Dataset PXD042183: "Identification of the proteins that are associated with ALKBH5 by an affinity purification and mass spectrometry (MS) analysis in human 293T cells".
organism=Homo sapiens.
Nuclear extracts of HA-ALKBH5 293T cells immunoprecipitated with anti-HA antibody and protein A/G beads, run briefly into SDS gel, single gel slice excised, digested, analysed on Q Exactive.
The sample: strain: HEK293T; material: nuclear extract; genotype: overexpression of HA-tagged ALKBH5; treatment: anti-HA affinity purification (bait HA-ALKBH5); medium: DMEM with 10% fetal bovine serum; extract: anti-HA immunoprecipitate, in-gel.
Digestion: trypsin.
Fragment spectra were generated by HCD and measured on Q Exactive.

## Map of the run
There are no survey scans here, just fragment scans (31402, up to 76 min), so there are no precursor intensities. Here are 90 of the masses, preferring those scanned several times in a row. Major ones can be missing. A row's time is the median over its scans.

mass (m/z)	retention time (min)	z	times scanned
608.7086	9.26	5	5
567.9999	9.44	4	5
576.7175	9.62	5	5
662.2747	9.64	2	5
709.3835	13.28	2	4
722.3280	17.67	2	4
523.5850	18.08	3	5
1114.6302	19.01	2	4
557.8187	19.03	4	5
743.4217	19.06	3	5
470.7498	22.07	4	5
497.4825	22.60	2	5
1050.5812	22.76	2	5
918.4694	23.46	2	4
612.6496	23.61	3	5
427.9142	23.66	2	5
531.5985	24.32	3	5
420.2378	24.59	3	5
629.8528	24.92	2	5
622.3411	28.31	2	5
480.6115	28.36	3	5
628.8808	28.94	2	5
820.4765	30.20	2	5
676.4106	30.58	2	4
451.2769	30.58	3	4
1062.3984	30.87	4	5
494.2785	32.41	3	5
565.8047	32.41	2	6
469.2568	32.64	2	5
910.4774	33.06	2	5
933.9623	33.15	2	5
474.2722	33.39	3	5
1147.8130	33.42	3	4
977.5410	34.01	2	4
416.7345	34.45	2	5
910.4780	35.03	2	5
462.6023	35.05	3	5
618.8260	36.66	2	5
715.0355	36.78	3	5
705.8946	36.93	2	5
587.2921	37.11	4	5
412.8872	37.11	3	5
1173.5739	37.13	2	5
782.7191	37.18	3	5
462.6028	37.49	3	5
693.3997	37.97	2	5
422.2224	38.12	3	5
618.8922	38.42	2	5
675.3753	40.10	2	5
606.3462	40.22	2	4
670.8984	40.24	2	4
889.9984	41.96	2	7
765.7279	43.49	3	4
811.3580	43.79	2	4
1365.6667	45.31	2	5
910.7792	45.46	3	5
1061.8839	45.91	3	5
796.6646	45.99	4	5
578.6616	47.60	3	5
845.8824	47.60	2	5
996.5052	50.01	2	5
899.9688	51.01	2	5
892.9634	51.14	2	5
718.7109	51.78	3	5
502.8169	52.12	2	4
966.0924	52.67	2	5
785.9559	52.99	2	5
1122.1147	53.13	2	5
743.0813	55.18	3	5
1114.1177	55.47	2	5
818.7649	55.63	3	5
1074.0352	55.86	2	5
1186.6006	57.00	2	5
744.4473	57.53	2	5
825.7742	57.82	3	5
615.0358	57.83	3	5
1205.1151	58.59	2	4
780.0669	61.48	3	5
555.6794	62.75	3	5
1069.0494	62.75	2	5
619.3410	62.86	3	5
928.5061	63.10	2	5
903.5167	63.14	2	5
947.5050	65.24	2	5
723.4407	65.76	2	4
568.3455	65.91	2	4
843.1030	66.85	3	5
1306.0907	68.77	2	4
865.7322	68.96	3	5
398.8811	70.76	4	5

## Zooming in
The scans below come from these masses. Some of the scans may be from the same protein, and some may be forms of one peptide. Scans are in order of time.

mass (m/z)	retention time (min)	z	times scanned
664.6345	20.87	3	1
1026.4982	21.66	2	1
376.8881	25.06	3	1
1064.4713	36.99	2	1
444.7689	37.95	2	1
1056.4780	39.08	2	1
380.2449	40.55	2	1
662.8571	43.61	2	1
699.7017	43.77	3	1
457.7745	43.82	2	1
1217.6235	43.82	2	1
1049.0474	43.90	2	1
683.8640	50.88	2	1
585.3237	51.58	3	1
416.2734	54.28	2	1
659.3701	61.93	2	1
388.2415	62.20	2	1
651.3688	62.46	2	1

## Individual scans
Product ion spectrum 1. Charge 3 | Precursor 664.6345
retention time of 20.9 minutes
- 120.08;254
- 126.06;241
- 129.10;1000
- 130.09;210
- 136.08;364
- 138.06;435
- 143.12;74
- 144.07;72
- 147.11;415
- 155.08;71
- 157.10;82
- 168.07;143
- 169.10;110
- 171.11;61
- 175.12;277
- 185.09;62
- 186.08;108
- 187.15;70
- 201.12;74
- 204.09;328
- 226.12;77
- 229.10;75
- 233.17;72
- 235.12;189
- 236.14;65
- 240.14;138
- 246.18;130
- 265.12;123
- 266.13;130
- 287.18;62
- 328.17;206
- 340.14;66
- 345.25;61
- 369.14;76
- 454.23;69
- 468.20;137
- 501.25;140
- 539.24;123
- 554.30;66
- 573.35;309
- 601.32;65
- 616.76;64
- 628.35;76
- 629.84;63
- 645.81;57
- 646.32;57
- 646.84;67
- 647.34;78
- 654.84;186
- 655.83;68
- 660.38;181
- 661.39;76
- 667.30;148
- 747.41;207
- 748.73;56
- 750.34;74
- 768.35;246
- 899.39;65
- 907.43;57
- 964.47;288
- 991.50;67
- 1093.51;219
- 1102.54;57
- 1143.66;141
Rank 1: AMHQAQTMEGC(+57.02)SSPMVVK - firm
Fragment assignments: {"129.10": "y1-H2O", "147.11": "y1", "573.35": "y5", "964.47": "y9", "768.35": "b7", "1093.51": "y10", "130.09": "y1-NH3", "747.41": "y7", "328.17": "PMV internal", "660.38": "y6", "667.30": "b6", "468.20": "b4", "246.18": "y2", "539.24": "b5", "750.34": "b7-H2O", "454.23": "y8++", "340.14": "b3", "899.39": "b8", "287.18": "y5++", "345.25": "y3", "907.43": "y8"}

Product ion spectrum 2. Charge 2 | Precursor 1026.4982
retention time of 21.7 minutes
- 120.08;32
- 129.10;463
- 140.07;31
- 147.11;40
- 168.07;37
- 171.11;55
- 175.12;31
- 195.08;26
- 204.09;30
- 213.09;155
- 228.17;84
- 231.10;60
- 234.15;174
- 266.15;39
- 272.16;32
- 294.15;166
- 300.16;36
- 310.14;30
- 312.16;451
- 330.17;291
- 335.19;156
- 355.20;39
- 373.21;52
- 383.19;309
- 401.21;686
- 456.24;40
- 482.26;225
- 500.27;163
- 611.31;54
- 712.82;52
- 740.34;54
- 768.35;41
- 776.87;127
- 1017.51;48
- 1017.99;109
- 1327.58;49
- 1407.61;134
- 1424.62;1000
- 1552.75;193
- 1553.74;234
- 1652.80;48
Rank 1: ETVAVKPTENNEEEFTSK - firm
Fragment assignments: {"1424.62": "y12", "401.21": "b4", "129.10": "y1-H2O", "312.16": "b3-H2O", "383.19": "b4-H2O", "330.17": "b3", "482.26": "y4", "234.15": "y2", "500.27": "b5", "335.19": "y3", "213.09": "b2-H2O", "1407.61": "y12-NH3", "776.87": "y13++", "1017.99": "precursor-NH3++", "228.17": "VK internal", "231.10": "b2", "171.11": "VA internal", "611.31": "y5", "740.34": "y6", "712.82": "y12++", "373.21": "a4", "1327.58": "y11", "768.35": "y13-NH3++", "147.11": "y1", "456.24": "KPTE internal", "272.16": "TVA internal", "120.08": "immonium F"}

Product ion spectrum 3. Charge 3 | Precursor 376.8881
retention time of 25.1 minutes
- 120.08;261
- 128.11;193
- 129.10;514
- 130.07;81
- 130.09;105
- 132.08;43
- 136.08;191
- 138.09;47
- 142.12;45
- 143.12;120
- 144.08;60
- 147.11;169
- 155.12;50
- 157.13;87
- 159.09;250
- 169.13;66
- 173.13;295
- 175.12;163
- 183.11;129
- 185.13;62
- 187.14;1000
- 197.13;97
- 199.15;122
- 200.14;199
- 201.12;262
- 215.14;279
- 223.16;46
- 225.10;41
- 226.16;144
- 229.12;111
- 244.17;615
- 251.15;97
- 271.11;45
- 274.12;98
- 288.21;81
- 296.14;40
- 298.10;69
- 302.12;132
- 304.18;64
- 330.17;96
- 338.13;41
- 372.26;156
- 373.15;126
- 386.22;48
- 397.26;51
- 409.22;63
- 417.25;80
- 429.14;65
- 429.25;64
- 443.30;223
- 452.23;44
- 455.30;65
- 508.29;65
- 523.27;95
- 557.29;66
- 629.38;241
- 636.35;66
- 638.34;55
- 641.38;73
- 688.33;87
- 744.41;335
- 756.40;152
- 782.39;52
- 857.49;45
Rank 1: LSANQQNILK - good
Fragment assignments: {"187.14": "y3++", "244.17": "y4++", "129.10": "y1-H2O", "173.13": "a2", "201.12": "b2", "147.11": "y1", "183.11": "b2-H2O", "130.09": "y1-NH3", "429.25": "y7++", "857.49": "y7"}
Apparently also in the isolation window: LASHLNLAMC(+57.02)HLK [z=4] - b2 185.13, y3 397.26, b4 409.22, y4 557.29, b6 636.35, y5 688.33

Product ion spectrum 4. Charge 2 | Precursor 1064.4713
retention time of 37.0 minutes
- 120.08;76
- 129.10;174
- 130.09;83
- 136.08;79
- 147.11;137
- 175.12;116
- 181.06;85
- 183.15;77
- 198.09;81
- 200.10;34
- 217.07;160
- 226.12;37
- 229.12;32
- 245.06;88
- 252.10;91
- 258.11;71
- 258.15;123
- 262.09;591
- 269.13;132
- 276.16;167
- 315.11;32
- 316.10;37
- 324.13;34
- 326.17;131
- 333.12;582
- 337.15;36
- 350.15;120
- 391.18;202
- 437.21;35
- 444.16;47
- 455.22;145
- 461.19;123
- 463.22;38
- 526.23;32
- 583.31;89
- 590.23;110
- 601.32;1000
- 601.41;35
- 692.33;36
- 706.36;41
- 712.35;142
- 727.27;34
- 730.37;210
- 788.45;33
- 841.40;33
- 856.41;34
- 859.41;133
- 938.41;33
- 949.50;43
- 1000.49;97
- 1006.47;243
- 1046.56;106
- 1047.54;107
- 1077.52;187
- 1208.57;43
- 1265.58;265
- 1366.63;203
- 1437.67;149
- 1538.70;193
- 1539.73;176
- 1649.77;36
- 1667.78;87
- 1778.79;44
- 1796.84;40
Rank 1: M(+15.99)NAQETATGMAFEEPIDEK - firm
Fragment assignments: {"601.32": "y5", "262.09": "b2", "333.12": "b3", "1265.58": "y11", "1006.47": "y8", "730.37": "y6", "1366.63": "y12", "391.18": "y3", "1538.70": "y14", "1077.52": "y9", "129.10": "y1-H2O", "276.16": "y2", "1437.67": "y13", "455.22": "EPID internal", "712.35": "y6-H2O", "147.11": "y1", "859.41": "y7", "269.13": "b3-CH4SO", "326.17": "PID internal", "258.15": "y2-H2O", "461.19": "b4", "350.15": "MAF internal", "590.23": "b5", "583.31": "y5-H2O", "245.06": "b2-NH3", "1667.78": "y15", "130.09": "y1-NH3", "198.09": "b2-CH4SO", "120.08": "immonium F", "258.11": "QE internal", "444.16": "b4-NH3", "1778.79": "y16-NH3", "1208.57": "y10", "316.10": "b3-NH3", "1649.77": "y15-H2O", "200.10": "AQ internal", "841.40": "y7-H2O", "526.23": "b5-CH4SO", "315.11": "b3-H2O", "229.12": "ID internal"}

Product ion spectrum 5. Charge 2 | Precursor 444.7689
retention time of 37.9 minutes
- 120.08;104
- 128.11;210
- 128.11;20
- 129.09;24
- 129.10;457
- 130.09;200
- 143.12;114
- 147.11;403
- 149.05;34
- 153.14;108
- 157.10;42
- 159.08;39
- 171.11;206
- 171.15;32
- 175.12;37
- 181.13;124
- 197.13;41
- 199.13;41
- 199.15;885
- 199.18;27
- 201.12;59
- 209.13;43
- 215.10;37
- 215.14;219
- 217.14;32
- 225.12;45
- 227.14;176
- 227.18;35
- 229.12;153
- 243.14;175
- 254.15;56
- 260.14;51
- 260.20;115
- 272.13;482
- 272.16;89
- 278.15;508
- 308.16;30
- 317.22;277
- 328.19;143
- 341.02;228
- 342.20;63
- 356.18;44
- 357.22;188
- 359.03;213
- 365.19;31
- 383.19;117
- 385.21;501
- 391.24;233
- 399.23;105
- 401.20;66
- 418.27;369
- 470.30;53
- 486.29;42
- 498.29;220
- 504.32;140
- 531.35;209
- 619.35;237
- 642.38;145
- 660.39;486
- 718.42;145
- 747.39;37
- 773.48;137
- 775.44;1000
Rank 1: IGVDLIMK - firm
Fragment assignments: {"775.44": "y7", "278.15": "y2", "385.21": "b4", "272.13": "GVD internal", "129.10": "y1-H2O", "147.11": "y1", "619.35": "y5", "391.24": "y3", "498.29": "b5", "171.11": "b2", "130.09": "y1-NH3", "357.22": "a4", "718.42": "y6", "328.19": "VDL internal", "504.32": "y4", "143.12": "a2", "342.20": "DLI internal", "470.30": "a5", "260.14": "y2-H2O"}

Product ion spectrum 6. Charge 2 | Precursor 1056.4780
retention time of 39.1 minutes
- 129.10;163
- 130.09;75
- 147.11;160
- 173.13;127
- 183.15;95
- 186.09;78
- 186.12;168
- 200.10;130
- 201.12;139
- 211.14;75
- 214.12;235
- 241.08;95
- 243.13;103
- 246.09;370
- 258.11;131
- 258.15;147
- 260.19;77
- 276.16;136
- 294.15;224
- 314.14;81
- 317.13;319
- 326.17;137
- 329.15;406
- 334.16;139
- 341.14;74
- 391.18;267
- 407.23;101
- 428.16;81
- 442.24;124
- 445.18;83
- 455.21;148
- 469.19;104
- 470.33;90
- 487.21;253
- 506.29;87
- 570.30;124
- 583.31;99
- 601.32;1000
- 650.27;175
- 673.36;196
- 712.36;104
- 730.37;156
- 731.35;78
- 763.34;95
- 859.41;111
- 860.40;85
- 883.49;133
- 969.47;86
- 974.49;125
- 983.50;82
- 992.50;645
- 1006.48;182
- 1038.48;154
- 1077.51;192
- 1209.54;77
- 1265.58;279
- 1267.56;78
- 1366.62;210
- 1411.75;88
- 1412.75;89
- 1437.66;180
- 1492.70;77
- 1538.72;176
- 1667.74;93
Relative to scan 4, this peptide measures about 15.99 Da lighter. Recurring here: scan 4's y6, y7, y8, y9, y11, y12, y13 and y14. Moved by the same mass: that scan's b3 to 317.13.
Rank 1: MNAQETATGMAFEEPIDEK - firm
Fragment assignments: {"601.32": "y5", "329.15": "AQE internal", "246.09": "b2", "317.13": "b3", "1265.58": "y11", "391.18": "y3", "1366.62": "y12", "1077.51": "y9", "1006.48": "y8", "1437.66": "y13", "1538.72": "y14", "129.10": "y1-H2O", "147.11": "y1", "730.37": "y6", "455.21": "EPID internal", "258.15": "y2-H2O", "326.17": "PID internal", "276.16": "y2", "258.11": "QE internal", "200.10": "AQ internal", "859.41": "y7", "712.36": "y6-H2O", "583.31": "y5-H2O", "183.15": "PI-CO internal", "1667.74": "y15", "445.18": "b4", "428.16": "b4-NH3", "186.09": "NA internal", "130.09": "y1-NH3", "211.14": "PI internal"}

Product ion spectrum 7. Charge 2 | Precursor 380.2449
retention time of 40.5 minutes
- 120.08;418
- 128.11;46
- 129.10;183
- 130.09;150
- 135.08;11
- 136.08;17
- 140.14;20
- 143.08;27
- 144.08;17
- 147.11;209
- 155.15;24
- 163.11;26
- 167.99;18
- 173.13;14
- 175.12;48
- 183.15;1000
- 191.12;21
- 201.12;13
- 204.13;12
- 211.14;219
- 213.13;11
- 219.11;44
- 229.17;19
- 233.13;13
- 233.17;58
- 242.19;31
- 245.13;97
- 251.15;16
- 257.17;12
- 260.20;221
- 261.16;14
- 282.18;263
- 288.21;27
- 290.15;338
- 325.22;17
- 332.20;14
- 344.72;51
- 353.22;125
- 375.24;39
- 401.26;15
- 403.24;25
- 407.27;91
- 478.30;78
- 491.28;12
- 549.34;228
Rank 1: (+26.02)-ALAAFLK - good
Fragment assignments: {"183.15": "a2", "120.08": "immonium F", "290.15": "AAF internal", "282.18": "b3", "549.34": "y5", "260.20": "y2", "211.14": "b2", "147.11": "y1", "129.10": "y1-H2O", "130.09": "y1-NH3", "353.22": "b4", "407.27": "y3", "478.30": "y4", "233.17": "FL-CO internal", "219.11": "AF internal", "242.19": "y2-H2O", "143.08": "AA internal", "403.24": "LAAF internal", "191.12": "AF-CO internal", "325.22": "a4", "261.16": "FL internal", "332.20": "AFL internal"}

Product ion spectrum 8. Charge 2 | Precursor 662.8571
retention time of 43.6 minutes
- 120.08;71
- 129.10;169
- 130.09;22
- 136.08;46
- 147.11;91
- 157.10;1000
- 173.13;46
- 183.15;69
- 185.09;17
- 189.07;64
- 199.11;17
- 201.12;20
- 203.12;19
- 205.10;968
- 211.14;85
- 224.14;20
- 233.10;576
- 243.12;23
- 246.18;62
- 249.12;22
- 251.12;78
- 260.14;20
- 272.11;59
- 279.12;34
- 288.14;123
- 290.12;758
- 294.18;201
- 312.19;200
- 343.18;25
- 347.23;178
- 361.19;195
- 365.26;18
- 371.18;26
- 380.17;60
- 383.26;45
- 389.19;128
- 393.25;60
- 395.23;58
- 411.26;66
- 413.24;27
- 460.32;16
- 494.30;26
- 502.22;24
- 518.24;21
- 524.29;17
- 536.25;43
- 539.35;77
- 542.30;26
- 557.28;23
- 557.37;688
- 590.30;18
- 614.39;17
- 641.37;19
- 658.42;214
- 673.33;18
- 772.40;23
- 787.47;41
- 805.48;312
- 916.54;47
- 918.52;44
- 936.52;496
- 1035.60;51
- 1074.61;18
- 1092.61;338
Rank 1: TMGVMFTPLTVK - firm
Fragment assignments: {"157.10": "GV internal", "205.10": "a2", "290.12": "b3", "557.37": "y5", "233.10": "b2", "936.52": "y8", "1092.61": "y10", "805.48": "y7", "658.42": "y6", "294.18": "TPL-H2O internal", "312.19": "TPL internal", "361.19": "a4", "347.23": "y3", "129.10": "y1-H2O", "389.19": "b4", "288.14": "MGV internal", "147.11": "y1", "211.14": "PL internal", "251.12": "MF-CO internal", "539.35": "y5-H2O", "120.08": "immonium F", "183.15": "PL-CO internal", "411.26": "PLTV internal", "189.07": "MG internal", "246.18": "y2", "380.17": "MFT internal", "272.11": "b3-H2O", "1035.60": "y9", "173.13": "TV-CO internal", "918.52": "y8-H2O", "787.47": "y7-H2O", "279.12": "MF internal", "413.24": "TPLT internal", "371.18": "b4-H2O", "502.22": "b5-H2O", "249.12": "FT internal", "130.09": "y1-NH3", "201.12": "TV internal", "1074.61": "y10-H2O", "199.11": "TP internal", "460.32": "y4"}

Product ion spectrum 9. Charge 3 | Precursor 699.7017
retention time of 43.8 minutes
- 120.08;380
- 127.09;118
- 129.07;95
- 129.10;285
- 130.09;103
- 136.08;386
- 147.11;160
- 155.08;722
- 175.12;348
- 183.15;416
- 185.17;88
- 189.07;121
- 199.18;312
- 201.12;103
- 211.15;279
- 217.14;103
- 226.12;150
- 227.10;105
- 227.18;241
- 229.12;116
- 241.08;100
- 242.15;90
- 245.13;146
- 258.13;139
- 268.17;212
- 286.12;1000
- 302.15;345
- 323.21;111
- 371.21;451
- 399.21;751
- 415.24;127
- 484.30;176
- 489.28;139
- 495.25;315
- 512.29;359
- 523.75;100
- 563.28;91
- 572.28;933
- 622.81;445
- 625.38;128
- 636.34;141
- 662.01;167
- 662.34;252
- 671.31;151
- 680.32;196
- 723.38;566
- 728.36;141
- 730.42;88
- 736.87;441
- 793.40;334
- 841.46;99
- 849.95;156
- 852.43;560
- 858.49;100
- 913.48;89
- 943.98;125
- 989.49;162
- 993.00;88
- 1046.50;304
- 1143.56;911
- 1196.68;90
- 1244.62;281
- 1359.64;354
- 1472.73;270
Rank 1: IPGMLIIDTPGHESFSNLR - firm
Fragment assignments: {"286.12": "PGM internal", "572.28": "y10++", "1143.56": "y10", "399.21": "b4", "155.08": "PG internal", "723.38": "y6", "852.43": "y7", "371.21": "a4", "622.81": "y11++", "736.87": "y13++", "183.15": "a2", "120.08": "immonium F", "512.29": "b5", "1359.64": "y12", "175.12": "y1", "302.15": "GML internal", "793.40": "y14++", "495.25": "y8++", "199.18": "LI-CO internal", "1046.50": "y9", "1244.62": "y11", "211.15": "b2", "1472.73": "y13", "662.34": "y18+++ isotope", "227.18": "LI internal", "268.17": "b3", "680.32": "y12++", "484.30": "a5", "662.01": "y18+++", "989.49": "y8", "849.95": "y15++", "671.31": "y12-H2O++", "245.13": "ML internal", "636.34": "y5", "489.28": "y4", "625.38": "b6", "415.24": "GMLI internal", "943.98": "y17++", "189.07": "GM internal", "127.09": "PG-CO internal", "229.12": "ID internal", "217.14": "ML-CO internal", "201.12": "ID-CO internal", "523.75": "y9++", "563.28": "y10-H2O++"}

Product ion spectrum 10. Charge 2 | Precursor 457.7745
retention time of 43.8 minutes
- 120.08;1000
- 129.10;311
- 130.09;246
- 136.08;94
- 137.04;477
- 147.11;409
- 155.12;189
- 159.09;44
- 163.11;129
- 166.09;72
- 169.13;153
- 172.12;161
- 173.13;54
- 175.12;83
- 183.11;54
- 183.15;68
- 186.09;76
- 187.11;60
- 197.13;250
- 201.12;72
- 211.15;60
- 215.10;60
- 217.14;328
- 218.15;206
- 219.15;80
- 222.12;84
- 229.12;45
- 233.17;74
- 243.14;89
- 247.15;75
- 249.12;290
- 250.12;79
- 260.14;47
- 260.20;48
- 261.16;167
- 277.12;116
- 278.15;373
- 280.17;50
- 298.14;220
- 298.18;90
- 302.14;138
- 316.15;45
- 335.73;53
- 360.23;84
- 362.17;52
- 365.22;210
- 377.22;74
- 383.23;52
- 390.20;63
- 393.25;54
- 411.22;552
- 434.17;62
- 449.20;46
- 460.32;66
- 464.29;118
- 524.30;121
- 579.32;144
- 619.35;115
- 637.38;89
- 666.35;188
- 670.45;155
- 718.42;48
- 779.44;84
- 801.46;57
Against scan 5, the neutral mass is about 26.01 Da heavier. Recurring here: scan 5's y1, y2, y5 and y6. Shifted by that mass: that scan's b2 to 197.13, b4 to 411.22.
Rank 1: (+26.02)-IGVDLIMK - good
Fragment assignments: {"411.22": "b4", "147.11": "y1", "278.15": "y2", "129.10": "y1-H2O", "197.13": "b2", "130.09": "y1-NH3", "169.13": "a2", "619.35": "y5", "383.23": "a4", "718.42": "y6", "260.14": "y2-H2O"}

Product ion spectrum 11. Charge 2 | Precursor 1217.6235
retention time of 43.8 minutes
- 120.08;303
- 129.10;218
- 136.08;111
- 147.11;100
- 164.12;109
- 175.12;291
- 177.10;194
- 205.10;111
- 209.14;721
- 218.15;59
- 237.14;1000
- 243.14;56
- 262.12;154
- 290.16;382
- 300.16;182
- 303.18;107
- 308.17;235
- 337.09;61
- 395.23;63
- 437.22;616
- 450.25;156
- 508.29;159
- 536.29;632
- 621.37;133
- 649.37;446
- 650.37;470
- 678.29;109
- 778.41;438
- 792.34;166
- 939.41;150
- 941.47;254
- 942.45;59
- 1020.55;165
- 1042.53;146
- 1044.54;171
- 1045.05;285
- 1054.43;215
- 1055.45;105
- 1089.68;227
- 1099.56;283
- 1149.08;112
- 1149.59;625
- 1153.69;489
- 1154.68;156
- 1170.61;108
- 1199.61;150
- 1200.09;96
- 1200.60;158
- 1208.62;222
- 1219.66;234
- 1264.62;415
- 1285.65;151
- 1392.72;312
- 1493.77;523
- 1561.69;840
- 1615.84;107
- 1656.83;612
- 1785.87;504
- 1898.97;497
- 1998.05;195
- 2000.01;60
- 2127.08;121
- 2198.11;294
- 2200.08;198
Rank 1: HVAEVLEYTKDEQLESLFQR - firm
Fragment assignments: {"237.14": "b2", "209.14": "a2", "536.29": "b5", "1149.59": "y9", "437.22": "b4", "1656.83": "y13", "1493.77": "y12", "1785.87": "y14", "1898.97": "y15", "650.37": "y5", "649.37": "b6", "778.41": "b7", "1264.62": "y10", "290.16": "b3-H2O", "1392.72": "y11", "120.08": "immonium F", "2198.11": "y18", "175.12": "y1", "1099.56": "y18++", "941.47": "b8", "308.17": "b3", "1208.62": "precursor-H2O++", "300.16": "VAE internal", "1020.55": "y8", "508.29": "a5", "450.25": "y3", "1285.65": "b11", "1042.53": "b9", "621.37": "a6", "2127.08": "y17", "1149.08": "y19++", "136.08": "immonium Y", "1170.61": "b10", "303.18": "y2", "243.14": "LE internal"}

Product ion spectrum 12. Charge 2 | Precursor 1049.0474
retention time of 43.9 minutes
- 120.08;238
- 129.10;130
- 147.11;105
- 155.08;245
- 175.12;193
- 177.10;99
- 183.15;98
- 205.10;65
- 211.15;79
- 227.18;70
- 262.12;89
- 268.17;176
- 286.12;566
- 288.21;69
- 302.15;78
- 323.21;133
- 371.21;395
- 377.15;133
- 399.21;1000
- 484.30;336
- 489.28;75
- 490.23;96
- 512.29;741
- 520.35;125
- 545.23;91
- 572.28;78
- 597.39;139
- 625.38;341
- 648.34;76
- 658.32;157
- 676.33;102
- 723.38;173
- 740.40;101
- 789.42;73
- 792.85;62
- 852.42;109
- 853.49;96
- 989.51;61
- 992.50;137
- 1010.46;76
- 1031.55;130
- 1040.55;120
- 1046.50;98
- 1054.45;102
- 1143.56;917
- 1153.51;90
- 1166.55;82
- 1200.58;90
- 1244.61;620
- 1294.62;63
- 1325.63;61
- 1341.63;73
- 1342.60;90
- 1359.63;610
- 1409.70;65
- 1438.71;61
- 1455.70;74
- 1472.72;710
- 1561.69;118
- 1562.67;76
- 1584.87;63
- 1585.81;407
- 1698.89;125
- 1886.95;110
Same neutral mass as scan 9, in a different charge state and at about the same time. Recurring here: scan 9's y6, y7, y9, y10, y10++, y11, y12 and y13.
Rank 1: IPGMLIIDTPGHESFSNLR - firm
Fragment assignments: {"399.21": "b4", "1143.56": "y10", "512.29": "b5", "1472.72": "y13", "1244.61": "y11", "1359.63": "y12", "286.12": "PGM internal", "1585.81": "y14", "371.21": "a4", "625.38": "b6", "484.30": "a5", "155.08": "PG internal", "120.08": "immonium F", "175.12": "y1", "268.17": "b3", "723.38": "y6", "992.50": "y18++", "1698.89": "y15", "1886.95": "y17", "852.42": "y7", "183.15": "a2", "1046.50": "y9", "853.49": "b8", "1342.60": "y12-NH3", "211.15": "b2", "572.28": "y10++", "302.15": "GML internal", "489.28": "y4", "1455.70": "y13-NH3", "1341.63": "y12-H2O", "227.18": "LI internal", "288.21": "y2"}

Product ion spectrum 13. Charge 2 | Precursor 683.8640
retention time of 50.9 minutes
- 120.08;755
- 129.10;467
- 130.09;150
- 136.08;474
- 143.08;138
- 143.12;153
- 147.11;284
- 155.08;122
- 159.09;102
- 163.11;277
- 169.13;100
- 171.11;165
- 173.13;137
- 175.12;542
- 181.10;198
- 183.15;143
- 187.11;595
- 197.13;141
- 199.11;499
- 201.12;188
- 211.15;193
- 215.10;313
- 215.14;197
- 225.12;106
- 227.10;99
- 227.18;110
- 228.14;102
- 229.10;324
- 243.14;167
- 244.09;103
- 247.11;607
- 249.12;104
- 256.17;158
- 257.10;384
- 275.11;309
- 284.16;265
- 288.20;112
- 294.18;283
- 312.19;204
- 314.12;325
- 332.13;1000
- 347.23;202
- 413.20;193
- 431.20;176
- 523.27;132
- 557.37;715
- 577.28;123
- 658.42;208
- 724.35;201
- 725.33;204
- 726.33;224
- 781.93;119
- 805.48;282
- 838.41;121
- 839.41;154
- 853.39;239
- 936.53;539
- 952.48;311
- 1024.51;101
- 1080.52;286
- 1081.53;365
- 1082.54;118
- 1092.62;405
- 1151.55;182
Compared with scan 8, this peptide measures about 42.01 Da heavier. The peaks in common include that scan's y1, y3, y5, y6, y7, y8 and y10. Shifted by that mass: scan 8's b2 to 275.11, b3 to 332.13, b4 to 431.20.
Rank 1: (+26.02)-TM(+15.99)GVMFTPLTVK - good
Fragment assignments: {"332.13": "b3", "120.08": "immonium F", "557.37": "y5", "247.11": "a2", "936.53": "y8", "129.10": "y1-H2O", "1092.62": "y10", "257.10": "b2-H2O", "314.12": "b3-H2O", "275.11": "b2", "147.11": "y1", "294.18": "TPL-H2O internal", "805.48": "y7", "658.42": "y6", "312.19": "TPL internal", "347.23": "y3", "431.20": "b4", "130.09": "y1-NH3"}

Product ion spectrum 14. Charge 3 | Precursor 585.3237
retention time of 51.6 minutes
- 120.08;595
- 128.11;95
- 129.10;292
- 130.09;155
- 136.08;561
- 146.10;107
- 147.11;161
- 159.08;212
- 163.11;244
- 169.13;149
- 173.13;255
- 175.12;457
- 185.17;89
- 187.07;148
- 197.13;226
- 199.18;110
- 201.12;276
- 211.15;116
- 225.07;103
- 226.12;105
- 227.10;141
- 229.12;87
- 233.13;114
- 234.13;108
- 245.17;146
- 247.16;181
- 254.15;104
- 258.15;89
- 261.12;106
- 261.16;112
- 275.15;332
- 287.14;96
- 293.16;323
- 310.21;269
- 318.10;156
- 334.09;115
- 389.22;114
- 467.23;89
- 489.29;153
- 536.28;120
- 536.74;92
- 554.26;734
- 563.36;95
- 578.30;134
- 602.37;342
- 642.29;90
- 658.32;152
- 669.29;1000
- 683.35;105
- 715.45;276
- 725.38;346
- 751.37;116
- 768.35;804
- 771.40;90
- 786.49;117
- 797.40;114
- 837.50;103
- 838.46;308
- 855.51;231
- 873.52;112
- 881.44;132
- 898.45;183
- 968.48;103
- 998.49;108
Rank 1: (+42.01)-LHPVILASIVDSYER - fair
Fragment assignments: {"669.29": "y5", "768.35": "y6", "554.26": "y4", "136.08": "immonium Y", "175.12": "y1", "602.37": "b5", "275.15": "b2-H2O", "293.16": "b2", "201.12": "SI internal", "715.45": "b6", "310.21": "PVI internal", "173.13": "SI-CO internal", "855.51": "b8-H2O", "197.13": "PV internal", "159.08": "AS internal", "489.29": "b4", "169.13": "PV-CO internal", "881.44": "y7", "786.49": "b7", "873.52": "b8", "968.48": "y8", "287.14": "y2-NH3", "128.11": "a1", "467.23": "y3"}

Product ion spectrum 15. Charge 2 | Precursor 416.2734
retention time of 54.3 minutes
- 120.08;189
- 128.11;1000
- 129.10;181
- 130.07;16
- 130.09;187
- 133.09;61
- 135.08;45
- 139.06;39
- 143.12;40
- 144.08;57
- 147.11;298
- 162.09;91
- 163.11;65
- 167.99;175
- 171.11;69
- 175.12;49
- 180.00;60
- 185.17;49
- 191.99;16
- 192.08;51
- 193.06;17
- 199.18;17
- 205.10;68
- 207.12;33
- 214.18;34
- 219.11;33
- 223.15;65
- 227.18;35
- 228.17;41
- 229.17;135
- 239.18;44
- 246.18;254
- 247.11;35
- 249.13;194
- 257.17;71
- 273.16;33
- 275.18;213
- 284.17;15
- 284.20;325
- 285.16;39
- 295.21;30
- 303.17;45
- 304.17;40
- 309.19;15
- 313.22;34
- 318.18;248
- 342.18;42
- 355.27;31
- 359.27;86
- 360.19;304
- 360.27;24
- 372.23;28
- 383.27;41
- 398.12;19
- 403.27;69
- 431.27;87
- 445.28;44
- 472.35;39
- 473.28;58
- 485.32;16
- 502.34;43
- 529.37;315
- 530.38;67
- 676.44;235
Rank 1: (+42.01)-LFGLLVK - good
Fragment assignments: {"128.11": "a1", "284.20": "GLL internal", "529.37": "y5", "360.19": "b3", "147.11": "y1", "246.18": "y2", "318.18": "FGL internal", "676.44": "y6", "275.18": "a2", "120.08": "immonium F", "130.09": "y1-NH3", "129.10": "y1-H2O", "431.27": "FGLL internal", "359.27": "y3", "171.11": "GL internal", "205.10": "FG internal", "473.28": "b4", "303.17": "b2", "445.28": "a4", "342.18": "b3-H2O", "228.17": "y2-H2O", "383.27": "GLLV internal", "143.12": "GL-CO internal", "472.35": "y4", "285.16": "b2-H2O", "227.18": "LL internal", "199.18": "LL-CO internal"}

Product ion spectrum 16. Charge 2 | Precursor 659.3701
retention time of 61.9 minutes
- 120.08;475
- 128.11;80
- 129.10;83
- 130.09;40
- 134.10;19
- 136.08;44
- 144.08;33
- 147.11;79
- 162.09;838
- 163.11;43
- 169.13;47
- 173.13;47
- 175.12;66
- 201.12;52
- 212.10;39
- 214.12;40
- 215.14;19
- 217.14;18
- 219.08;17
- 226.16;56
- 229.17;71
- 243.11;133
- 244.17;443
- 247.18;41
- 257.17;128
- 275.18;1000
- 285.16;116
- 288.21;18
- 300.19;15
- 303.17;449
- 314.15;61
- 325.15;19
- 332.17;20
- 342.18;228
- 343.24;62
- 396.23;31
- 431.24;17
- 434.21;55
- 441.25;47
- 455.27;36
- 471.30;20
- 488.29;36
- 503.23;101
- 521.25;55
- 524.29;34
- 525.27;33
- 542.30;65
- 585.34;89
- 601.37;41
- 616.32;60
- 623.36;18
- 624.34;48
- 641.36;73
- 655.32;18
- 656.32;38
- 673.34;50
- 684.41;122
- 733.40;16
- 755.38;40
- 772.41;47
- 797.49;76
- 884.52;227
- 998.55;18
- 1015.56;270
Rank 1: (+42.01)-FLMSLVNQVPK - good
Fragment assignments: {"275.18": "a2", "162.09": "a1", "120.08": "immonium F", "303.17": "b2", "244.17": "y2", "1015.56": "y9", "342.18": "VNQ internal", "884.52": "y8", "243.11": "NQ internal", "684.41": "y6", "285.16": "b2-H2O", "503.23": "b4-H2O", "585.34": "y5", "129.10": "y1-H2O", "147.11": "y1", "797.49": "y7", "343.24": "y3", "314.15": "LMS-H2O internal", "616.32": "b5-H2O", "226.16": "y2-H2O", "521.25": "b4", "434.21": "b3", "201.12": "SL internal", "173.13": "SL-CO internal", "441.25": "VNQV internal", "130.09": "y1-NH3", "214.12": "VN internal", "455.27": "LVNQ internal", "471.30": "y4", "332.17": "LMS internal", "998.55": "y9-NH3", "219.08": "MS internal", "431.24": "MSLV internal", "733.40": "b6", "300.19": "SLV internal"}

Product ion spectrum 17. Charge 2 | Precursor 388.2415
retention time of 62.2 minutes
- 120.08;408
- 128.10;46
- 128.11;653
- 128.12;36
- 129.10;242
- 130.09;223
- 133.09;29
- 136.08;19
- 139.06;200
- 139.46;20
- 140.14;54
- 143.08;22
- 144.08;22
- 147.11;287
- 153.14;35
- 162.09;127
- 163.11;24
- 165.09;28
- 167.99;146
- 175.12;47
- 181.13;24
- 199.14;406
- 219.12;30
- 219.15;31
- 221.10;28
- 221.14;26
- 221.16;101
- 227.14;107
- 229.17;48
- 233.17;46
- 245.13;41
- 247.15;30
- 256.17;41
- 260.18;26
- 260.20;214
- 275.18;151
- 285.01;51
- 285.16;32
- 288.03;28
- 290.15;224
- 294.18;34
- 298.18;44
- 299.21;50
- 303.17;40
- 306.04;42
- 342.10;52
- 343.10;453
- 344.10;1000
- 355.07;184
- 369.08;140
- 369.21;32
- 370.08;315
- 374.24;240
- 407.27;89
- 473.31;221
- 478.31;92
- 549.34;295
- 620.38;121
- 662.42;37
Against scan 7, the neutral mass is about 15.99 Da heavier. The peaks in common include that scan's y1, y2, y3, y4 and y5. Shifted by that mass: scan 7's b2 to 227.14, b3 to 298.18, b4 to 369.21.
Rank 1: (+42.01)-ALAAFLK - good
Fragment assignments: {"120.08": "immonium F", "199.14": "a2", "549.34": "y5", "147.11": "y1", "129.10": "y1-H2O", "290.15": "AAF internal", "130.09": "y1-NH3", "260.20": "y2", "275.18": "y5++", "227.14": "b2", "478.31": "y4", "407.27": "y3", "298.18": "b3", "256.17": "LAA internal", "662.42": "y6", "369.21": "b4"}

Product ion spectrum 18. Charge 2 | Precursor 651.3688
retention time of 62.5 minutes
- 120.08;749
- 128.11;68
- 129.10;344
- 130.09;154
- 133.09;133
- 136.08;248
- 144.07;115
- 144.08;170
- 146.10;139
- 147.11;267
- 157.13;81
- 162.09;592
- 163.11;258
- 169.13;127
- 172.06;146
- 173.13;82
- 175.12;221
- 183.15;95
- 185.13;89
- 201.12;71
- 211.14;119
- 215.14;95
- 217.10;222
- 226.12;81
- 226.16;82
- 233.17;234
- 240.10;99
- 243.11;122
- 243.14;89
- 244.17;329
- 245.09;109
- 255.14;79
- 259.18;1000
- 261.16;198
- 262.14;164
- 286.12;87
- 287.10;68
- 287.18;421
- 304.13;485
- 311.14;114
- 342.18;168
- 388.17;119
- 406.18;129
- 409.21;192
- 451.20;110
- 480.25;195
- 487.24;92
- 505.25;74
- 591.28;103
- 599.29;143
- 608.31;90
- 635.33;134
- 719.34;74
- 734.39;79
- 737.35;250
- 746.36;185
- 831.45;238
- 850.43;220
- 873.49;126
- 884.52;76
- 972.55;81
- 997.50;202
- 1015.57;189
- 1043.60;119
Relative to scan 16, the neutral mass is about 16.00 Da lighter. The peaks in common include scan 16's y1, y2, y8 and y9. Shifted by that mass: that scan's b2 to 287.18, b4 to 505.25.
Rank 1: (+26.02)-FLMSLVNQVPK - fair
Fragment assignments: {"259.18": "a2", "120.08": "immonium F", "287.18": "b2", "129.10": "y1-H2O", "244.17": "y2", "147.11": "y1", "831.45": "b7", "1015.57": "y9", "342.18": "VNQ internal", "130.09": "y1-NH3", "146.10": "a1", "487.24": "b4-H2O", "226.16": "y2-H2O", "884.52": "y8", "505.25": "b4"}

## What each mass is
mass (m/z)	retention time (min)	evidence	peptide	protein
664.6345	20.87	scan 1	AMHQAQTMEGC(+57.02)SSPMVVK	CELF1
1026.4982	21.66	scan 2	ETVAVKPTENNEEEFTSK	EIF5B
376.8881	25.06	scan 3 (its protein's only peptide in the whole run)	LSANQQNILK	TMEM33 (rests on one peptide)
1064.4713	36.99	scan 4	M(+15.99)NAQETATGMAFEEPIDEK	HTATSF1
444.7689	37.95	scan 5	IGVDLIMK	EIF3F
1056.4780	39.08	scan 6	MNAQETATGMAFEEPIDEK	HTATSF1
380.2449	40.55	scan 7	(+26.02)-ALAAFLK	RPS19
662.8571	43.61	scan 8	TMGVMFTPLTVK	EIF3F
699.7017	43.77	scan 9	IPGMLIIDTPGHESFSNLR	EIF5B
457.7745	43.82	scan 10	(+26.02)-IGVDLIMK	EIF3F
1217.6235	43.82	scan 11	HVAEVLEYTKDEQLESLFQR	EIF2S1
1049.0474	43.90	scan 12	IPGMLIIDTPGHESFSNLR	EIF5B
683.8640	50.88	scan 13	(+26.02)-TM(+15.99)GVMFTPLTVK	EIF3F
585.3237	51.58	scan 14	(+42.01)-LHPVILASIVDSYER (uncertain)	EIF3F, if the peptide is right
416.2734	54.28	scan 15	(+42.01)-LFGLLVK	NSF (or a close relative)
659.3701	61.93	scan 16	(+42.01)-FLMSLVNQVPK	EIF3F
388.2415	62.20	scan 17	(+42.01)-ALAAFLK	RPS19
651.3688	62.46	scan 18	(+26.02)-FLMSLVNQVPK (uncertain)	EIF3F, if the peptide is right

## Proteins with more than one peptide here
- Scans 2, 9 and 12: 2 peptides of Eukaryotic translation initiation factor 5B (EIF5B, O60841). These scans cover residues 77-94 and 695-713 of its 1220 residues.
- Scans 5, 8, 10, 13 and 16: 3 peptides of Eukaryotic translation initiation factor 3 subunit F (EIF3F, O00303). These scans cover residues 227-238, 247-254 and 307-317 of its 357 residues. Scans 14 and 18 may belong here too.